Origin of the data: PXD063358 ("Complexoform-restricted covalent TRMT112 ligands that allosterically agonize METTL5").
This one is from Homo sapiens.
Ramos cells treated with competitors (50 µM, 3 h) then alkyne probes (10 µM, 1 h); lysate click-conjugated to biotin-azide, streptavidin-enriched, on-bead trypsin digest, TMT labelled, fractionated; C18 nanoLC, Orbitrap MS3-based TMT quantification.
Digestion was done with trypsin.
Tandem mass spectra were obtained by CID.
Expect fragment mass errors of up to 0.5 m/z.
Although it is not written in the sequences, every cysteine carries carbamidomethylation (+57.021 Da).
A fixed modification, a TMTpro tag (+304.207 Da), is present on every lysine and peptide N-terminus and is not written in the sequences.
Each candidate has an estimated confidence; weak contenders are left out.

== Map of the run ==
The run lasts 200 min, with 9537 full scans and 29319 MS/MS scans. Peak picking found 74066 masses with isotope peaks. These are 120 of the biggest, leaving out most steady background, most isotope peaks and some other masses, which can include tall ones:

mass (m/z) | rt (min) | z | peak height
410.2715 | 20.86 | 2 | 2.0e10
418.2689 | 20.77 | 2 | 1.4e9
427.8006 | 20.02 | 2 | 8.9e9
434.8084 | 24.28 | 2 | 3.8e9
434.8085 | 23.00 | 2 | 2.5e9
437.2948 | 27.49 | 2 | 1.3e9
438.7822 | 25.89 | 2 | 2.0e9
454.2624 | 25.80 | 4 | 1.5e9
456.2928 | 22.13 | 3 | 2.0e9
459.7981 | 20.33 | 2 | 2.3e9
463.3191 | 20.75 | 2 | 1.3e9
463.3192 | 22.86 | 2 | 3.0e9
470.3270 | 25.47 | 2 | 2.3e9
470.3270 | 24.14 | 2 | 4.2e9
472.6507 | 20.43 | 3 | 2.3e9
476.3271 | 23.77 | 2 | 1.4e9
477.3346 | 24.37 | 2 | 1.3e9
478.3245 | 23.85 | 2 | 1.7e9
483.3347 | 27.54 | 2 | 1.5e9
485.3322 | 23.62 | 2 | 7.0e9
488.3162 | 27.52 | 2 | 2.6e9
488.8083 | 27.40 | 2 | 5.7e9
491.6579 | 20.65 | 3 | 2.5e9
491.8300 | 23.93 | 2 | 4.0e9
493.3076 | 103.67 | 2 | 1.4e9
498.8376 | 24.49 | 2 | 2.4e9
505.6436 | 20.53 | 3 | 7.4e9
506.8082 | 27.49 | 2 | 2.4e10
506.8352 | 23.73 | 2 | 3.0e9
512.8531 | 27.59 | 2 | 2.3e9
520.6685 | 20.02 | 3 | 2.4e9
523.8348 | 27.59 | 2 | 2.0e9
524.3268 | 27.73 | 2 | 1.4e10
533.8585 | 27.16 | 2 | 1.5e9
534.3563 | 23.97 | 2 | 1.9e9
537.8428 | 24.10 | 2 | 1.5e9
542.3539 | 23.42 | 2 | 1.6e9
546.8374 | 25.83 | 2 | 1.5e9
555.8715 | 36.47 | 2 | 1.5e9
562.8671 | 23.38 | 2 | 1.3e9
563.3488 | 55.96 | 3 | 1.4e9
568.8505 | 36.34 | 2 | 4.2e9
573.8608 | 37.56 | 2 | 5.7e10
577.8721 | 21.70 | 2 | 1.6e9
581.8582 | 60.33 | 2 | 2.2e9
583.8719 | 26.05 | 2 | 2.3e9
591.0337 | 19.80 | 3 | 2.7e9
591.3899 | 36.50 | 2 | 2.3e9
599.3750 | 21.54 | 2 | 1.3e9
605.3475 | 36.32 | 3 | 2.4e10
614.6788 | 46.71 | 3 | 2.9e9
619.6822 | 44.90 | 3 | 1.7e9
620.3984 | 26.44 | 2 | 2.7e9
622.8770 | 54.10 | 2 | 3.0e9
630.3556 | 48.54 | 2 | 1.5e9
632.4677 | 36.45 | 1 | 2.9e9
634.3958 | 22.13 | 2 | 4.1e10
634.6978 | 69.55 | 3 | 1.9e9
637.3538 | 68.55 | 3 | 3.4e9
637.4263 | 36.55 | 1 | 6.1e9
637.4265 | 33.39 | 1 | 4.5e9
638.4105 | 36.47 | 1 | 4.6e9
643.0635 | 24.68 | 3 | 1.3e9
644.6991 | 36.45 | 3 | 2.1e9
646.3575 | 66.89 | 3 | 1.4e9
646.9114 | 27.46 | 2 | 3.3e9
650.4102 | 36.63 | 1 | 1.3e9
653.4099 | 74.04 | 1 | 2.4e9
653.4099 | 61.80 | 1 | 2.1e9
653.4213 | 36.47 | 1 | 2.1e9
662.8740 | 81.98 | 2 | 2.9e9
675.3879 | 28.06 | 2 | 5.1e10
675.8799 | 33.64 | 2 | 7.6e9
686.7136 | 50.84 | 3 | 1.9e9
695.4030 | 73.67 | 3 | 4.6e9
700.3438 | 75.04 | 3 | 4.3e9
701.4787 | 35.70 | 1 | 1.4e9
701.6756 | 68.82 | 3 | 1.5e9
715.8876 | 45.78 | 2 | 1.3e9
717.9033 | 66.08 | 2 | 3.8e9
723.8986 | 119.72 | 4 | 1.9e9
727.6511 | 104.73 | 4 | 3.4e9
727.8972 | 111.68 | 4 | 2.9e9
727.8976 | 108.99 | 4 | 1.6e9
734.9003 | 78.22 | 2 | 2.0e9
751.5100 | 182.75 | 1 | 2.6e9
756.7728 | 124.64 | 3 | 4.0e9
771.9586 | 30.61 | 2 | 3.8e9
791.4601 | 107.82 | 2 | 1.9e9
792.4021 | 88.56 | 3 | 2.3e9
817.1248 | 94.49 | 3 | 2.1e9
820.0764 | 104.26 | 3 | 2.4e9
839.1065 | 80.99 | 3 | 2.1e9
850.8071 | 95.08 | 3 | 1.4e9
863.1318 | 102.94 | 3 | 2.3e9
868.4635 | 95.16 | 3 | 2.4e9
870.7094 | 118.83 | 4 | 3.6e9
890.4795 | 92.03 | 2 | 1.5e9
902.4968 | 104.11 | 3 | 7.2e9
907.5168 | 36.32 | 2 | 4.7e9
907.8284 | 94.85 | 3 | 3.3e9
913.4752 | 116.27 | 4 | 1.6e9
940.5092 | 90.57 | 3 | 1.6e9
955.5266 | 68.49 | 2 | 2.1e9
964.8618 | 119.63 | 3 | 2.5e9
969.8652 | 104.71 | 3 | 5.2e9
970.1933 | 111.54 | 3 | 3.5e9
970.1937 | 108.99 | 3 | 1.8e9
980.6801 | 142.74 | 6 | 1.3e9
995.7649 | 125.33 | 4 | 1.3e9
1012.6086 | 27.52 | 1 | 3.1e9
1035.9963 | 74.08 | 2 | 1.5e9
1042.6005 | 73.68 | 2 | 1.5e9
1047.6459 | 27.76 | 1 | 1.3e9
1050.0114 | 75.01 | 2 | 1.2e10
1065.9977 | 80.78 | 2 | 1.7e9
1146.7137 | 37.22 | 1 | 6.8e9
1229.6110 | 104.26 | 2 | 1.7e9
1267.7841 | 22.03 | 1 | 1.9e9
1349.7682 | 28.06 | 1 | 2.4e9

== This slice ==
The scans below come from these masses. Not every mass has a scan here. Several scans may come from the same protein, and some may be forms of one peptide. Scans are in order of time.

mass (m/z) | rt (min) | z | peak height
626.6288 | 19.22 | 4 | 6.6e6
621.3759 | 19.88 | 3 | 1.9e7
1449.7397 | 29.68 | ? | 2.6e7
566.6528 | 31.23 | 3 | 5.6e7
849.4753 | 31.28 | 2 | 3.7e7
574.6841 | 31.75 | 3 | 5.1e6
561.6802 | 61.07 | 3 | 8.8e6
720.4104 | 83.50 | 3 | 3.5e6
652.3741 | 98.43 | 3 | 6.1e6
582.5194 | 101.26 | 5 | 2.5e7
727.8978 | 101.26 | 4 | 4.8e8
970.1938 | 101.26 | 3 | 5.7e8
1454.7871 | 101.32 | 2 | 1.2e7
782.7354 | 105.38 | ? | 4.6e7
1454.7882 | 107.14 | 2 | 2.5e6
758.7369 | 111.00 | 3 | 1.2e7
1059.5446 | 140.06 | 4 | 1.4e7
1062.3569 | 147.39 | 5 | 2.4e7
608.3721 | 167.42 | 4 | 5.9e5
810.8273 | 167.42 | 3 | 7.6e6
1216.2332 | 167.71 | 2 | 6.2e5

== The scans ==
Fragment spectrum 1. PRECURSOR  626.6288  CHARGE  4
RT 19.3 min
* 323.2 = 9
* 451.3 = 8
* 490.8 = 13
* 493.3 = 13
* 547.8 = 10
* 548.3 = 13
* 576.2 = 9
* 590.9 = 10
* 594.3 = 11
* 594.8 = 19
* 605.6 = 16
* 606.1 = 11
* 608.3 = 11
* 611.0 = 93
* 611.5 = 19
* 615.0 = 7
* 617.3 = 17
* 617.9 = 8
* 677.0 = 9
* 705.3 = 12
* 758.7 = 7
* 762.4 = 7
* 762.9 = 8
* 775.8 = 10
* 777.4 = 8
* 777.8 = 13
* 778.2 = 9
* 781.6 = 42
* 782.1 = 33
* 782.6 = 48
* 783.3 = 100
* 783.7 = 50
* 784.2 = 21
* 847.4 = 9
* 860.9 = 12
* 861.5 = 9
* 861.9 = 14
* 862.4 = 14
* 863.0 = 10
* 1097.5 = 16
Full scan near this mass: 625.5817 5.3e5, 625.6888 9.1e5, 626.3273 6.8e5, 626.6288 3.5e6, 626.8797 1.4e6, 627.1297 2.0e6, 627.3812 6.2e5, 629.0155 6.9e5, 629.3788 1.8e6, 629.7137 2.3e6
Peptide candidates:
1) SQAQKEENPKK (probable, 90%)
Ions assigned: y1+ 451.3 | y3++ 490.8 | y4++ 547.8 | b5++ 576.2 | y6++ 677.0 | b7++ 705.3 | b8++ 762.4

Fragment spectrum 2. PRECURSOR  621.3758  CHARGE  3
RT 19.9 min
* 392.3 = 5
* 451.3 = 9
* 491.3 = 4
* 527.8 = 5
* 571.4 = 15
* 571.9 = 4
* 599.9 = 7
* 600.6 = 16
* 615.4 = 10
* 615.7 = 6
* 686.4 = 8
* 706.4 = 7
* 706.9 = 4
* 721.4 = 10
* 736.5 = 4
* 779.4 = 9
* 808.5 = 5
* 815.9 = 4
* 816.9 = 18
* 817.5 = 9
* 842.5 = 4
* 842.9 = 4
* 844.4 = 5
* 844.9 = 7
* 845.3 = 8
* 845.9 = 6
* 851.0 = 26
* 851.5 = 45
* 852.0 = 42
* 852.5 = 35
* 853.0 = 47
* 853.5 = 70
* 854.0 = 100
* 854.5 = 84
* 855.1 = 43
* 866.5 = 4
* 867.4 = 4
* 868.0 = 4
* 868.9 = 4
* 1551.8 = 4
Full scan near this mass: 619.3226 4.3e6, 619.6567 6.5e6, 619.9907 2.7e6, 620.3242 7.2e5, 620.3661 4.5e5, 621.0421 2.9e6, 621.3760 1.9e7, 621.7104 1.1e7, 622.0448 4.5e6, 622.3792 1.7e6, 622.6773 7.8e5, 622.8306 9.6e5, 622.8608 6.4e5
Peptide candidates:
1) SVTESGNKK (probable, 90%)
Ions assigned: b1+ 392.3 | y1+ 451.3 | b2+ 491.3 | y4++ 527.8 | y5++ 571.4 | parent-H2O+++ 615.4 | y7++ 686.4 | b8++ 706.4 | b4+ 721.4 | b5+ 808.5 | y2-NH3+ 866.5

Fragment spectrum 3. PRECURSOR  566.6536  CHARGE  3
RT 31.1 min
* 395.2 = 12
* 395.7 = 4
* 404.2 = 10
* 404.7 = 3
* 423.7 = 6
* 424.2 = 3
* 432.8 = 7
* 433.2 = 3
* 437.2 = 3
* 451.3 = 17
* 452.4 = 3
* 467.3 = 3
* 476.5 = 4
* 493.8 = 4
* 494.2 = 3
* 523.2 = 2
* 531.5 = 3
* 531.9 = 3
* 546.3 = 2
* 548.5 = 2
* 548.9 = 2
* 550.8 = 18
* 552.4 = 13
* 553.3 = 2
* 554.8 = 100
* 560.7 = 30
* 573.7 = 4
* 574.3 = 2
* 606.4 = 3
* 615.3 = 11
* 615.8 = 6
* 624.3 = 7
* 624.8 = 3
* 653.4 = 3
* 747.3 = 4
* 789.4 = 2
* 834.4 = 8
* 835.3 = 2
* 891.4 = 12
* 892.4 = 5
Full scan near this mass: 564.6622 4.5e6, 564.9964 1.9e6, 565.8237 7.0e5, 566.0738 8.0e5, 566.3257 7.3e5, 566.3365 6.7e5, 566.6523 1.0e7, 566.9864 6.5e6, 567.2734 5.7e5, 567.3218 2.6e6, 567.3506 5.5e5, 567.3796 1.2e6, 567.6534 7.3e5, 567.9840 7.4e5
Peptide candidates:
1) QQWSGPGTTK (secure, 99%)
Ions assigned: y5-H2O++ 395.2 | y5++ 404.2 | y6++ 432.8 | y1+ 451.3 | y1+ 13C 452.4 | y7++ 476.5 | b7++ 523.2 | y2+ 552.4 | y2+ 13C 553.3 | parent-H2O+++ 560.7 | b8++ 573.7 | b9-H2O++ 615.3 | y3+ 653.4 | b3+ 747.3 | b4+ 834.4 | b4+ 13C 835.3 | b5+ 891.4 | b5+ 13C 892.4

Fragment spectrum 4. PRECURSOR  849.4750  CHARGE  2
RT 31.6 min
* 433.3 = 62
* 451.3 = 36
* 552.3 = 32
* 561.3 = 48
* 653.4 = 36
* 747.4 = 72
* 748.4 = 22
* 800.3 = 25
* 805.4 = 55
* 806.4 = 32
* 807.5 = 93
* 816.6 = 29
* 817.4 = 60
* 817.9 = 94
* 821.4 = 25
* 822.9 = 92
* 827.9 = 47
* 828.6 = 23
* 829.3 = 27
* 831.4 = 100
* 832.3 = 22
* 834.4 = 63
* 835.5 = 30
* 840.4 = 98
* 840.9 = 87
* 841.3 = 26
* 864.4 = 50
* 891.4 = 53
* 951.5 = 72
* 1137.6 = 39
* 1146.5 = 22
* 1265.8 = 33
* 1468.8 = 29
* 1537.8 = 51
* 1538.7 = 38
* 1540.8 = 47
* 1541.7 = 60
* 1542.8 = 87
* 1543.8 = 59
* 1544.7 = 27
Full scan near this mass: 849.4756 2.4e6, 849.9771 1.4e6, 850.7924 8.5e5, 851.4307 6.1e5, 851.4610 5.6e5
Same neutral mass as scan 3, in a different charge state and at about the same time. Recurring here: that scan's b3+, b4+, b5+, y1+, y2+ and y3+.
Peptide candidates:
1) QQWSGPGTTK (secure, 99%)
Ions assigned: b1+ 433.3 | y1+ 451.3 | y2+ 552.3 | b2+ 561.3 | y3+ 653.4 | b3+ 747.4 | b3+ 13C 748.4 | y5+ 807.5 | b4-NH3+ 817.4 | b4+ 834.4 | b4+ 13C 835.5 | parent-H2O++ 840.4 | y6+ 864.4 | b5+ 891.4 | y7+ 951.5 | y8+ 1137.6 | b8+ 1146.5 | y9+ 1265.8

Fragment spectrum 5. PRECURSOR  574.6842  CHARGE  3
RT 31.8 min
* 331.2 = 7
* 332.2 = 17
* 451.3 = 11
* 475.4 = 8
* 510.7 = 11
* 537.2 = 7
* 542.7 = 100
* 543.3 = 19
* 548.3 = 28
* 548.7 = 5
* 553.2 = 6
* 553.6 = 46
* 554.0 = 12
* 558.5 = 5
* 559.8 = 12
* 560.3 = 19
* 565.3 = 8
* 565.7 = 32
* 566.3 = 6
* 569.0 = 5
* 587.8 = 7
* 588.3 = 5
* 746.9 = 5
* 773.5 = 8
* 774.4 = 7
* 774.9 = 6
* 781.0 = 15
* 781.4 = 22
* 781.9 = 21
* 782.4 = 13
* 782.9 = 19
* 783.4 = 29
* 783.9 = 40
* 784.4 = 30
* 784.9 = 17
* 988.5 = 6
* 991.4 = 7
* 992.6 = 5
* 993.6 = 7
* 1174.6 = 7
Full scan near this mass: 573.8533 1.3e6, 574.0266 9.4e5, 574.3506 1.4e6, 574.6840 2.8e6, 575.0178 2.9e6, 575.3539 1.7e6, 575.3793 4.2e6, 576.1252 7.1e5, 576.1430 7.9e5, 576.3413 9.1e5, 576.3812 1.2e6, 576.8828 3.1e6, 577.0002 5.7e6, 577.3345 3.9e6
Peptide candidates:
1) DRPSLTVTPK (probable, 90%)
Ions assigned: y1+ 451.3 | b7++ 537.2 | y2+ 548.3 | parent-H2O+++ 569.0 | b8++ 587.8 | b8+ 1174.6

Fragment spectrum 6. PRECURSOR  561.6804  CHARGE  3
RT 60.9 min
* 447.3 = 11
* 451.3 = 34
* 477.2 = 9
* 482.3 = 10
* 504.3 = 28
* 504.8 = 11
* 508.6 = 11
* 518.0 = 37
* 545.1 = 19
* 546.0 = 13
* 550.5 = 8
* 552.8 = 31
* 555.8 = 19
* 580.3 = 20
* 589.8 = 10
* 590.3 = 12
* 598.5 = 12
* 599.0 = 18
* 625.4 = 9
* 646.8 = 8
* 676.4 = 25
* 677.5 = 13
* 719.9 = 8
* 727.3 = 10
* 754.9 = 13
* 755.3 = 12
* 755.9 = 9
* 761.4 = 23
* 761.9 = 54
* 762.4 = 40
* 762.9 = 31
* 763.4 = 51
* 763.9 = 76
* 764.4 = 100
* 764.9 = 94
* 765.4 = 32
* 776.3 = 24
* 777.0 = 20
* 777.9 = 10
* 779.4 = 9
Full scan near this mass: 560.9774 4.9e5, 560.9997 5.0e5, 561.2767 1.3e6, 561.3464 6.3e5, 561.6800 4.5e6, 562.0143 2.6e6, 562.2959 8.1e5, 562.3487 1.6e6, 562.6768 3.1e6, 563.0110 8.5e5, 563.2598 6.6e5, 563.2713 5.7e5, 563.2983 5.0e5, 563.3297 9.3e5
Peptide candidates:
1) ELESIISKR (probable, 90%)
Ions assigned: y6++ 504.3 | parent-H2O+++ 555.8 | y8++ 625.4 | b3+ 676.4 | b3+ 13C 677.5 | b8++ 754.9 | b4+ 763.4

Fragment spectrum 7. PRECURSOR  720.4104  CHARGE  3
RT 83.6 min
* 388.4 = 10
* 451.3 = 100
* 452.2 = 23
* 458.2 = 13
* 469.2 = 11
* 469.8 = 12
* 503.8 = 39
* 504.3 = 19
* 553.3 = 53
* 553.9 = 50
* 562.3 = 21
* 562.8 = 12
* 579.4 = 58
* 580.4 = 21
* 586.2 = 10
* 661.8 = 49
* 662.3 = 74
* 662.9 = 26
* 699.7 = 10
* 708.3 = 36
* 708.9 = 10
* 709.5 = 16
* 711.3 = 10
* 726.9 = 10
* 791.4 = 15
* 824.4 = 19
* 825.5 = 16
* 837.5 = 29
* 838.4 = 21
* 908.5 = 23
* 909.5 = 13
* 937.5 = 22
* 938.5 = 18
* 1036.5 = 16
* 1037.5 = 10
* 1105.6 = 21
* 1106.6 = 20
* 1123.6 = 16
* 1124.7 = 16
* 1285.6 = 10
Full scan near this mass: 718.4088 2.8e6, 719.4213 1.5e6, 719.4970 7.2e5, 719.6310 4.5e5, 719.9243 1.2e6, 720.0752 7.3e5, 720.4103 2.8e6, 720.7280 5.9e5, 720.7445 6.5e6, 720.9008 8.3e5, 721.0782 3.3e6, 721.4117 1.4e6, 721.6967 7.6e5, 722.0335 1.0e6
Peptide candidates:
1) ATAYILSVQAEEQK (secure, 99%)
Ions assigned: y1+ 451.3 | y1+ 13C 452.2 | b6++ 469.2 | b7-H2O++ 503.8 | b8-H2O++ 553.3 | b8++ 562.8 | y2+ 579.4 | y2+ 13C 580.4 | b10++ 662.3 | y3+ 708.3 | b4+ 711.3 | b11++ 726.9 | b12++ 791.4 | b5+ 824.4 | y4+ 837.5 | y5+ 908.5 | y5+ 13C 909.5 | b6+ 937.5 | y6+ 1036.5 | y6+ 13C 1037.5 | b8-H2O+ 1105.6 | b8+ 1123.6

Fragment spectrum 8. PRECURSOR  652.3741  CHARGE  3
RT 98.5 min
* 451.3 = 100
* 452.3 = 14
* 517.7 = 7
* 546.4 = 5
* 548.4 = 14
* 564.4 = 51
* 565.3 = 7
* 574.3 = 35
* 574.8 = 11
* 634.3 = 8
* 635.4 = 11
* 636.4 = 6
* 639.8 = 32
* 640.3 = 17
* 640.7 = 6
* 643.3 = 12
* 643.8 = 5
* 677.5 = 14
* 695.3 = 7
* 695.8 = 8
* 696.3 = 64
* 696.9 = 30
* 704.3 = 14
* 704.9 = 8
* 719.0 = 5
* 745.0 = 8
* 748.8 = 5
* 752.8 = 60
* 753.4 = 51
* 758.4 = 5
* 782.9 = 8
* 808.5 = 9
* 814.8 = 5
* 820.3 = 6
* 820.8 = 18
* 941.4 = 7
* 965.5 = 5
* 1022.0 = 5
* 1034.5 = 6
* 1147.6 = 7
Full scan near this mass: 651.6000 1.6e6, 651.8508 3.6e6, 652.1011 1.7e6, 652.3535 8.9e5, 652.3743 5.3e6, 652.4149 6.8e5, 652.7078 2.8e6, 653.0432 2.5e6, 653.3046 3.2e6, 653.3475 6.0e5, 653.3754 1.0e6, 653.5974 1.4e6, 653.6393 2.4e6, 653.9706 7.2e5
Peptide candidates:
1) M(ox)IENLLDLNQK (uncertain, 60%)
2) EDAGSYTLHIIK (outside chance, 20%)
The evidence is split between these peptides.
Ions assigned for the leading candidate: y1+ 451.3 | b2-NH3+ 548.4 | y7++ 574.3 | y9++ 696.3 | b10++ or y10++ 752.8 | b4+ 808.5 | y7+ 1147.6

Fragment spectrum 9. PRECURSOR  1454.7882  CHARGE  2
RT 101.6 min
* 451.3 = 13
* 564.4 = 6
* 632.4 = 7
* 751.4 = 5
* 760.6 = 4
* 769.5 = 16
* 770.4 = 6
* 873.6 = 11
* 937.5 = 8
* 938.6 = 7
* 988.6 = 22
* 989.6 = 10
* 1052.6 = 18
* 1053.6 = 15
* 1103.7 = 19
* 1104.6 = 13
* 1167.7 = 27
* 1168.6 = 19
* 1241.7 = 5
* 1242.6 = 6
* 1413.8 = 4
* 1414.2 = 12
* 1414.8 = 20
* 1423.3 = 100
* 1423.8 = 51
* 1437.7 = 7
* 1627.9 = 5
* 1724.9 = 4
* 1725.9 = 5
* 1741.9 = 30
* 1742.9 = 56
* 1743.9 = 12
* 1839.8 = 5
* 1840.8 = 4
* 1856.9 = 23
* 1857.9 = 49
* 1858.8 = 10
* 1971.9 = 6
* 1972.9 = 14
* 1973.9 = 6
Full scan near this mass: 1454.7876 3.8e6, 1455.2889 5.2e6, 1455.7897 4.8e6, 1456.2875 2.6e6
Peptide candidates:
1) IITHPNFNGNTLDN(deam)DIM(ox)LIK (probable, 85%)
Ions assigned: y1+ 451.3 | y2+ 564.4 | b3+ 632.4 | b4-H2O+ 751.4 | b4+ 769.5 | b4+ 13C 770.4 | y5+ 937.5 | y6+ 1052.6 | y6+ 13C 1053.6 | y7+ 1167.7 | y7+ 13C 1168.6 | b8+ 1241.7 | b13-NH3+ 1724.9 | b13-NH3+ 13C 1725.9 | b13+ 1741.9 | b14-NH3+ 1839.8 | b14-NH3+ 13C 1840.8 | b14+ 1856.9 | b15+ 1971.9

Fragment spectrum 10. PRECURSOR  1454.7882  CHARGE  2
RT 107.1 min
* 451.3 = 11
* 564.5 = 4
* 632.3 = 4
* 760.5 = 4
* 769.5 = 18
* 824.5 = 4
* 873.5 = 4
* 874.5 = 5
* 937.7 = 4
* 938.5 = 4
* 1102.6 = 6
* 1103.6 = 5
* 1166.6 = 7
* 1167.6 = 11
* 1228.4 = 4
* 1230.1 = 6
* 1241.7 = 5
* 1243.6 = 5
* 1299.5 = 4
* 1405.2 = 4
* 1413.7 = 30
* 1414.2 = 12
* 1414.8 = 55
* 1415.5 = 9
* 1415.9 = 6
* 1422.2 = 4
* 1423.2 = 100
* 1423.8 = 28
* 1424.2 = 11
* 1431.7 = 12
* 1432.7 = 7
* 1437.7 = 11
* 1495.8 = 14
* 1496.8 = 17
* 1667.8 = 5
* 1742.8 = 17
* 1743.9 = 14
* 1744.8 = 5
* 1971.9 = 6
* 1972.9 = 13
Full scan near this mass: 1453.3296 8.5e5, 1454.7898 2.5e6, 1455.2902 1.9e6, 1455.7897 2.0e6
Same precursor as scan 9, but 6 min later. A modification may sit on another residue here, which would move the fragments between the two sites. Shared peaks include that scan's b3+, b4+, b8+, b15+, y1+, y2+ and y5+.
Peptide candidates:
1) IITHPNFNGN(deam)TLDNDIM(ox)LIK (probable, 85%)
Ions assigned: y1+ 451.3 | y2+ 564.5 | b3+ 632.3 | b4+ 769.5 | y4+ 824.5 | y5+ 937.7 | y7+ 1166.6 | b8+ 1241.7 | b10+ 1413.7 | y10+ 1495.8 | b11-H2O+ 1496.8 | y12+ 1667.8 | b13+ 1742.8 | b13+ 13C 1743.9 | b15+ 1971.9

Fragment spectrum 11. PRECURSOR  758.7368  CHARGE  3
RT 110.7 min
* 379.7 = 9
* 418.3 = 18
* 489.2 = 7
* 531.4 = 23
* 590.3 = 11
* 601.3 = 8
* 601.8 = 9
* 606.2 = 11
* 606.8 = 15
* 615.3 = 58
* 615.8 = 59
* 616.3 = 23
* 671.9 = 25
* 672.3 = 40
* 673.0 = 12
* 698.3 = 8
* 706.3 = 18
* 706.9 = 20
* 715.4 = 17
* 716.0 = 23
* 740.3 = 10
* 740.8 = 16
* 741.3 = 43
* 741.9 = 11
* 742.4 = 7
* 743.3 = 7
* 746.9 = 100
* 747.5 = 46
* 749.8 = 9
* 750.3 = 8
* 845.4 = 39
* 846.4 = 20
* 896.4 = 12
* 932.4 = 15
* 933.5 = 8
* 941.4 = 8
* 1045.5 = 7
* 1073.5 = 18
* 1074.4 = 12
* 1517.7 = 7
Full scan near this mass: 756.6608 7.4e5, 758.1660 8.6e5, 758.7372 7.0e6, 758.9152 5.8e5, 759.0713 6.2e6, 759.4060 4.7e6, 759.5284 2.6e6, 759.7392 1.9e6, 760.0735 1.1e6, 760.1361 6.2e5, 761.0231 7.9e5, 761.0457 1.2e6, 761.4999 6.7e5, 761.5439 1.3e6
Peptide candidates: no reliable match

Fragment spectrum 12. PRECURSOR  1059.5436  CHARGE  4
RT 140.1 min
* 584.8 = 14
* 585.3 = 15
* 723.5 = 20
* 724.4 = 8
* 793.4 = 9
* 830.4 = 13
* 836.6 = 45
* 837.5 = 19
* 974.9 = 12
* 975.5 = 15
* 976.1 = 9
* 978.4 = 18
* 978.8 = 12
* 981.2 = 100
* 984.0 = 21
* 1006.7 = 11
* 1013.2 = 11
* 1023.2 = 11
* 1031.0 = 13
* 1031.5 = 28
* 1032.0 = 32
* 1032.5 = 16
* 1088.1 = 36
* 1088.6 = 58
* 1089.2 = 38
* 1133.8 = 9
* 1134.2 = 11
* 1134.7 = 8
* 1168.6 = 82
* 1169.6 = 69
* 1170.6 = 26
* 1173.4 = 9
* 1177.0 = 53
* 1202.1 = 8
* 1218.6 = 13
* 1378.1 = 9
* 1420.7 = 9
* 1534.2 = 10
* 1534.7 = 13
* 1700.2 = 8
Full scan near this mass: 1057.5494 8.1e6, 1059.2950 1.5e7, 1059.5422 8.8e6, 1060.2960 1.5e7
Peptide candidates:
1) ALYAIPGLDYVSHEDILPYTSTDQVPIQHELFER at M+1 (uncertain, 50%)
2) ALYAIPGLDYVSHEDILPYTSTDQ(deam)VPIQHELFER (outside chance, 15%)
3) ALYAIPGLDYVSHEDILPYTSTDQVPIQ(deam)HELFER (outside chance, 15%)
Ions assigned for the leading candidate: y9++ 585.3 | b4+ 723.5 | b4+ 13C 724.4 | y6+ 830.4 | b5+ 836.6 | b5+ 13C 837.5 | b15++ 975.5 | y17++ 1031.0 | b16++ 1032.0 | b17++ 1088.6 | y29+++ 1133.8 | y9+ 1168.6 | y9+ 13C 1169.6 | y23++ 1378.1 | b23++ 1420.7 | b25++ 1534.2 | y29++ 1700.2

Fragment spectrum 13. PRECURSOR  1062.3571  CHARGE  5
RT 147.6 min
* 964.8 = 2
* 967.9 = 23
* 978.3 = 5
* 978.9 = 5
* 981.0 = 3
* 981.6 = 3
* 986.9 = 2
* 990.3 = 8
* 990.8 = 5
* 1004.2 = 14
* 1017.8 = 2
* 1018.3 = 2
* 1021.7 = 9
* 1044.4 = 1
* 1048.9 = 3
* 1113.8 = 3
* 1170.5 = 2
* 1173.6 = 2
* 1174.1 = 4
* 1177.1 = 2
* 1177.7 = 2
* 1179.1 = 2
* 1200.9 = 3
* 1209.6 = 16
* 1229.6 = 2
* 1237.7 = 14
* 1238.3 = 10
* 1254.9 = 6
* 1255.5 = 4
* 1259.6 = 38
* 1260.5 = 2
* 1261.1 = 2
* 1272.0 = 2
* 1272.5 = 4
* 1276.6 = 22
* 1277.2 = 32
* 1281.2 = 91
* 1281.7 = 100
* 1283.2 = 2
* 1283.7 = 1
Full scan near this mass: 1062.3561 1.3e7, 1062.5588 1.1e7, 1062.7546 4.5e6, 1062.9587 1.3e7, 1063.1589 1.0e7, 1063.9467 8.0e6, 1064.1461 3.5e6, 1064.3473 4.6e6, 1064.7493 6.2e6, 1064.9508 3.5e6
Peptide candidates: unidentified

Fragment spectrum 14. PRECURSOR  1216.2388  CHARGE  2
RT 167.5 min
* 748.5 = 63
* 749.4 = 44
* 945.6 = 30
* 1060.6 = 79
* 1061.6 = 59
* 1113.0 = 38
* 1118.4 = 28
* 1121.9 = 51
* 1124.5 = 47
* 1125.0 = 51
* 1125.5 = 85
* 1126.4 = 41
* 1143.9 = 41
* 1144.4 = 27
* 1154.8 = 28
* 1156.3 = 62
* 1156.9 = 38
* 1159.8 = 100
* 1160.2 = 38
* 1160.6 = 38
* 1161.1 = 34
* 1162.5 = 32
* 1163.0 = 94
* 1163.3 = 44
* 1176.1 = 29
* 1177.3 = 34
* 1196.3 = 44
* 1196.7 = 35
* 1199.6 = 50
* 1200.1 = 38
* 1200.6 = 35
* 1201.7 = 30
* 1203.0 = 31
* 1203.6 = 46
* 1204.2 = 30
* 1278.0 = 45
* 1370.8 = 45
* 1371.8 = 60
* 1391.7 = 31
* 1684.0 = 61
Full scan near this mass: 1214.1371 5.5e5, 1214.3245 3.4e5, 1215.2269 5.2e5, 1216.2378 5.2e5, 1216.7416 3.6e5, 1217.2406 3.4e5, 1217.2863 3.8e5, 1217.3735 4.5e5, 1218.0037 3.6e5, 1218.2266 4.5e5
Peptide candidates:
1) LVSDIIDPVALEIPLSK at M+1 (uncertain, 45%)
Ions assigned: y4+ 748.5 | b6+ 945.6 | b7+ 1060.6 | b7+ 13C 1061.6 | y10+ 1370.8

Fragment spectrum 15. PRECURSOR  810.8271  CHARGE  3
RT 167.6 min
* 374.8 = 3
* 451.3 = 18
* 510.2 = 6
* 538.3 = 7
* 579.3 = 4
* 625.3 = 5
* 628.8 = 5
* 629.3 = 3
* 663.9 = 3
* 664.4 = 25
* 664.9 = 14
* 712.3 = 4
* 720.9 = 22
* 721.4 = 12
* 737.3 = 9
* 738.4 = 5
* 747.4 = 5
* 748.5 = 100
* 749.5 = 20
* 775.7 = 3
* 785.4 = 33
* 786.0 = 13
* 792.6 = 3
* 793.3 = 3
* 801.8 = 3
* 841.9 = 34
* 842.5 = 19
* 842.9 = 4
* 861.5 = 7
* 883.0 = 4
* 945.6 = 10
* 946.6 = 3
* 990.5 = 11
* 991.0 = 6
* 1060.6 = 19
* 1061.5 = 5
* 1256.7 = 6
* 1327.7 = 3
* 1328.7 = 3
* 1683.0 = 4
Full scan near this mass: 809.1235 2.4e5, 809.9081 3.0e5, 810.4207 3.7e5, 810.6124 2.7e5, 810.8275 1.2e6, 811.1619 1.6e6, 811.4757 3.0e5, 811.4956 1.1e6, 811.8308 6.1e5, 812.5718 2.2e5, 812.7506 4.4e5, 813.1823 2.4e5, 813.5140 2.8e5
Peptide candidates:
1) LVSDIIDPVALEIPLSK (secure, 99%)
Ions assigned: y4++ 374.8 | y1+ 451.3 | y2+ 538.3 | b10++ 664.4 | b11++ 720.9 | y4+ 748.5 | y4+ 13C 749.5 | b12++ 785.4 | b13++ 841.9 | y5+ 861.5 | b6+ 945.6 | b6+ 13C 946.6 | b16++ 991.0 | b7+ 1060.6 | b7+ 13C 1061.5 | b9+ 1256.7 | b10+ 1327.7 | b10+ 13C 1328.7 | b13+ 1683.0

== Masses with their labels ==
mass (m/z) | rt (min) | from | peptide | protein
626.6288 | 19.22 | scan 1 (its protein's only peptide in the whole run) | SQAQKEENPKK | POLR1D (rests on one peptide)
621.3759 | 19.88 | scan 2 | SVTESGNKK | RIF1
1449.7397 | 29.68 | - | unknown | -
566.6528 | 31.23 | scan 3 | QQWSGPGTTK | CD38
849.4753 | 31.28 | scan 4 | QQWSGPGTTK | CD38
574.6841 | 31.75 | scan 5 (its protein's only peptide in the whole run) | DRPSLTVTPK | HASPIN (rests on one peptide)
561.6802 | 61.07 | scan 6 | ELESIISKR | CD38
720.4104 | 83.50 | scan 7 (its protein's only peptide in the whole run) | ATAYILSVQAEEQK | MYC (rests on one peptide)
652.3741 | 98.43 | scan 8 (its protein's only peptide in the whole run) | M(ox)IENLLDLNQK (uncertain) | BLTP2, if the peptide is right (rests on one peptide)
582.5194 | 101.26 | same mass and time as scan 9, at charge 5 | IITHPNFNGNTLDN(deam)DIM(ox)LIK | Trypsin (P00761) of Sus scrofa, a contaminant
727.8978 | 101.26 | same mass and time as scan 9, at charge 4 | IITHPNFNGNTLDN(deam)DIM(ox)LIK | Trypsin (P00761) of Sus scrofa, a contaminant
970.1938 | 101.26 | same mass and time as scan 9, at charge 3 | IITHPNFNGNTLDN(deam)DIM(ox)LIK | Trypsin (P00761) of Sus scrofa, a contaminant
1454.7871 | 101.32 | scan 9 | IITHPNFNGNTLDN(deam)DIM(ox)LIK | Trypsin (P00761) of Sus scrofa, a contaminant
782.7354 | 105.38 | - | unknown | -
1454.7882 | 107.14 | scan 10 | IITHPNFNGN(deam)TLDNDIM(ox)LIK | Trypsin (P00761) of Sus scrofa, a contaminant
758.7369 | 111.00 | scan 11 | unknown | -
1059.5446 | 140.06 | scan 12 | ALYAIPGLDYVSHEDILPYTSTDQVPIQHELFER at M+1 (only a guess) | POLDIP2, if the peptide is right
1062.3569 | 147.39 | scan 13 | unknown | -
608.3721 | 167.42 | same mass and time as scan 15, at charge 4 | LVSDIIDPVALEIPLSK | RIF1
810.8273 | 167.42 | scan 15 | LVSDIIDPVALEIPLSK | RIF1
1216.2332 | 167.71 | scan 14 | LVSDIIDPVALEIPLSK at M+1 (only a guess) | RIF1, if the peptide is right

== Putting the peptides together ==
- Scans 2 and 15: 2 peptides of Telomere-associated protein RIF1 (RIF1, Q5UIP0). These scans cover residues 511-519 and 2399-2415 of its 2472 residues. Scan 14 may belong here too.
- Scans 3, 4 and 6: 2 peptides of ADP-ribosyl cyclase/cyclic ADP-ribose hydrolase 1 (CD38, P28907). These scans cover residues 48-57 and 261-269 of its 300 residues.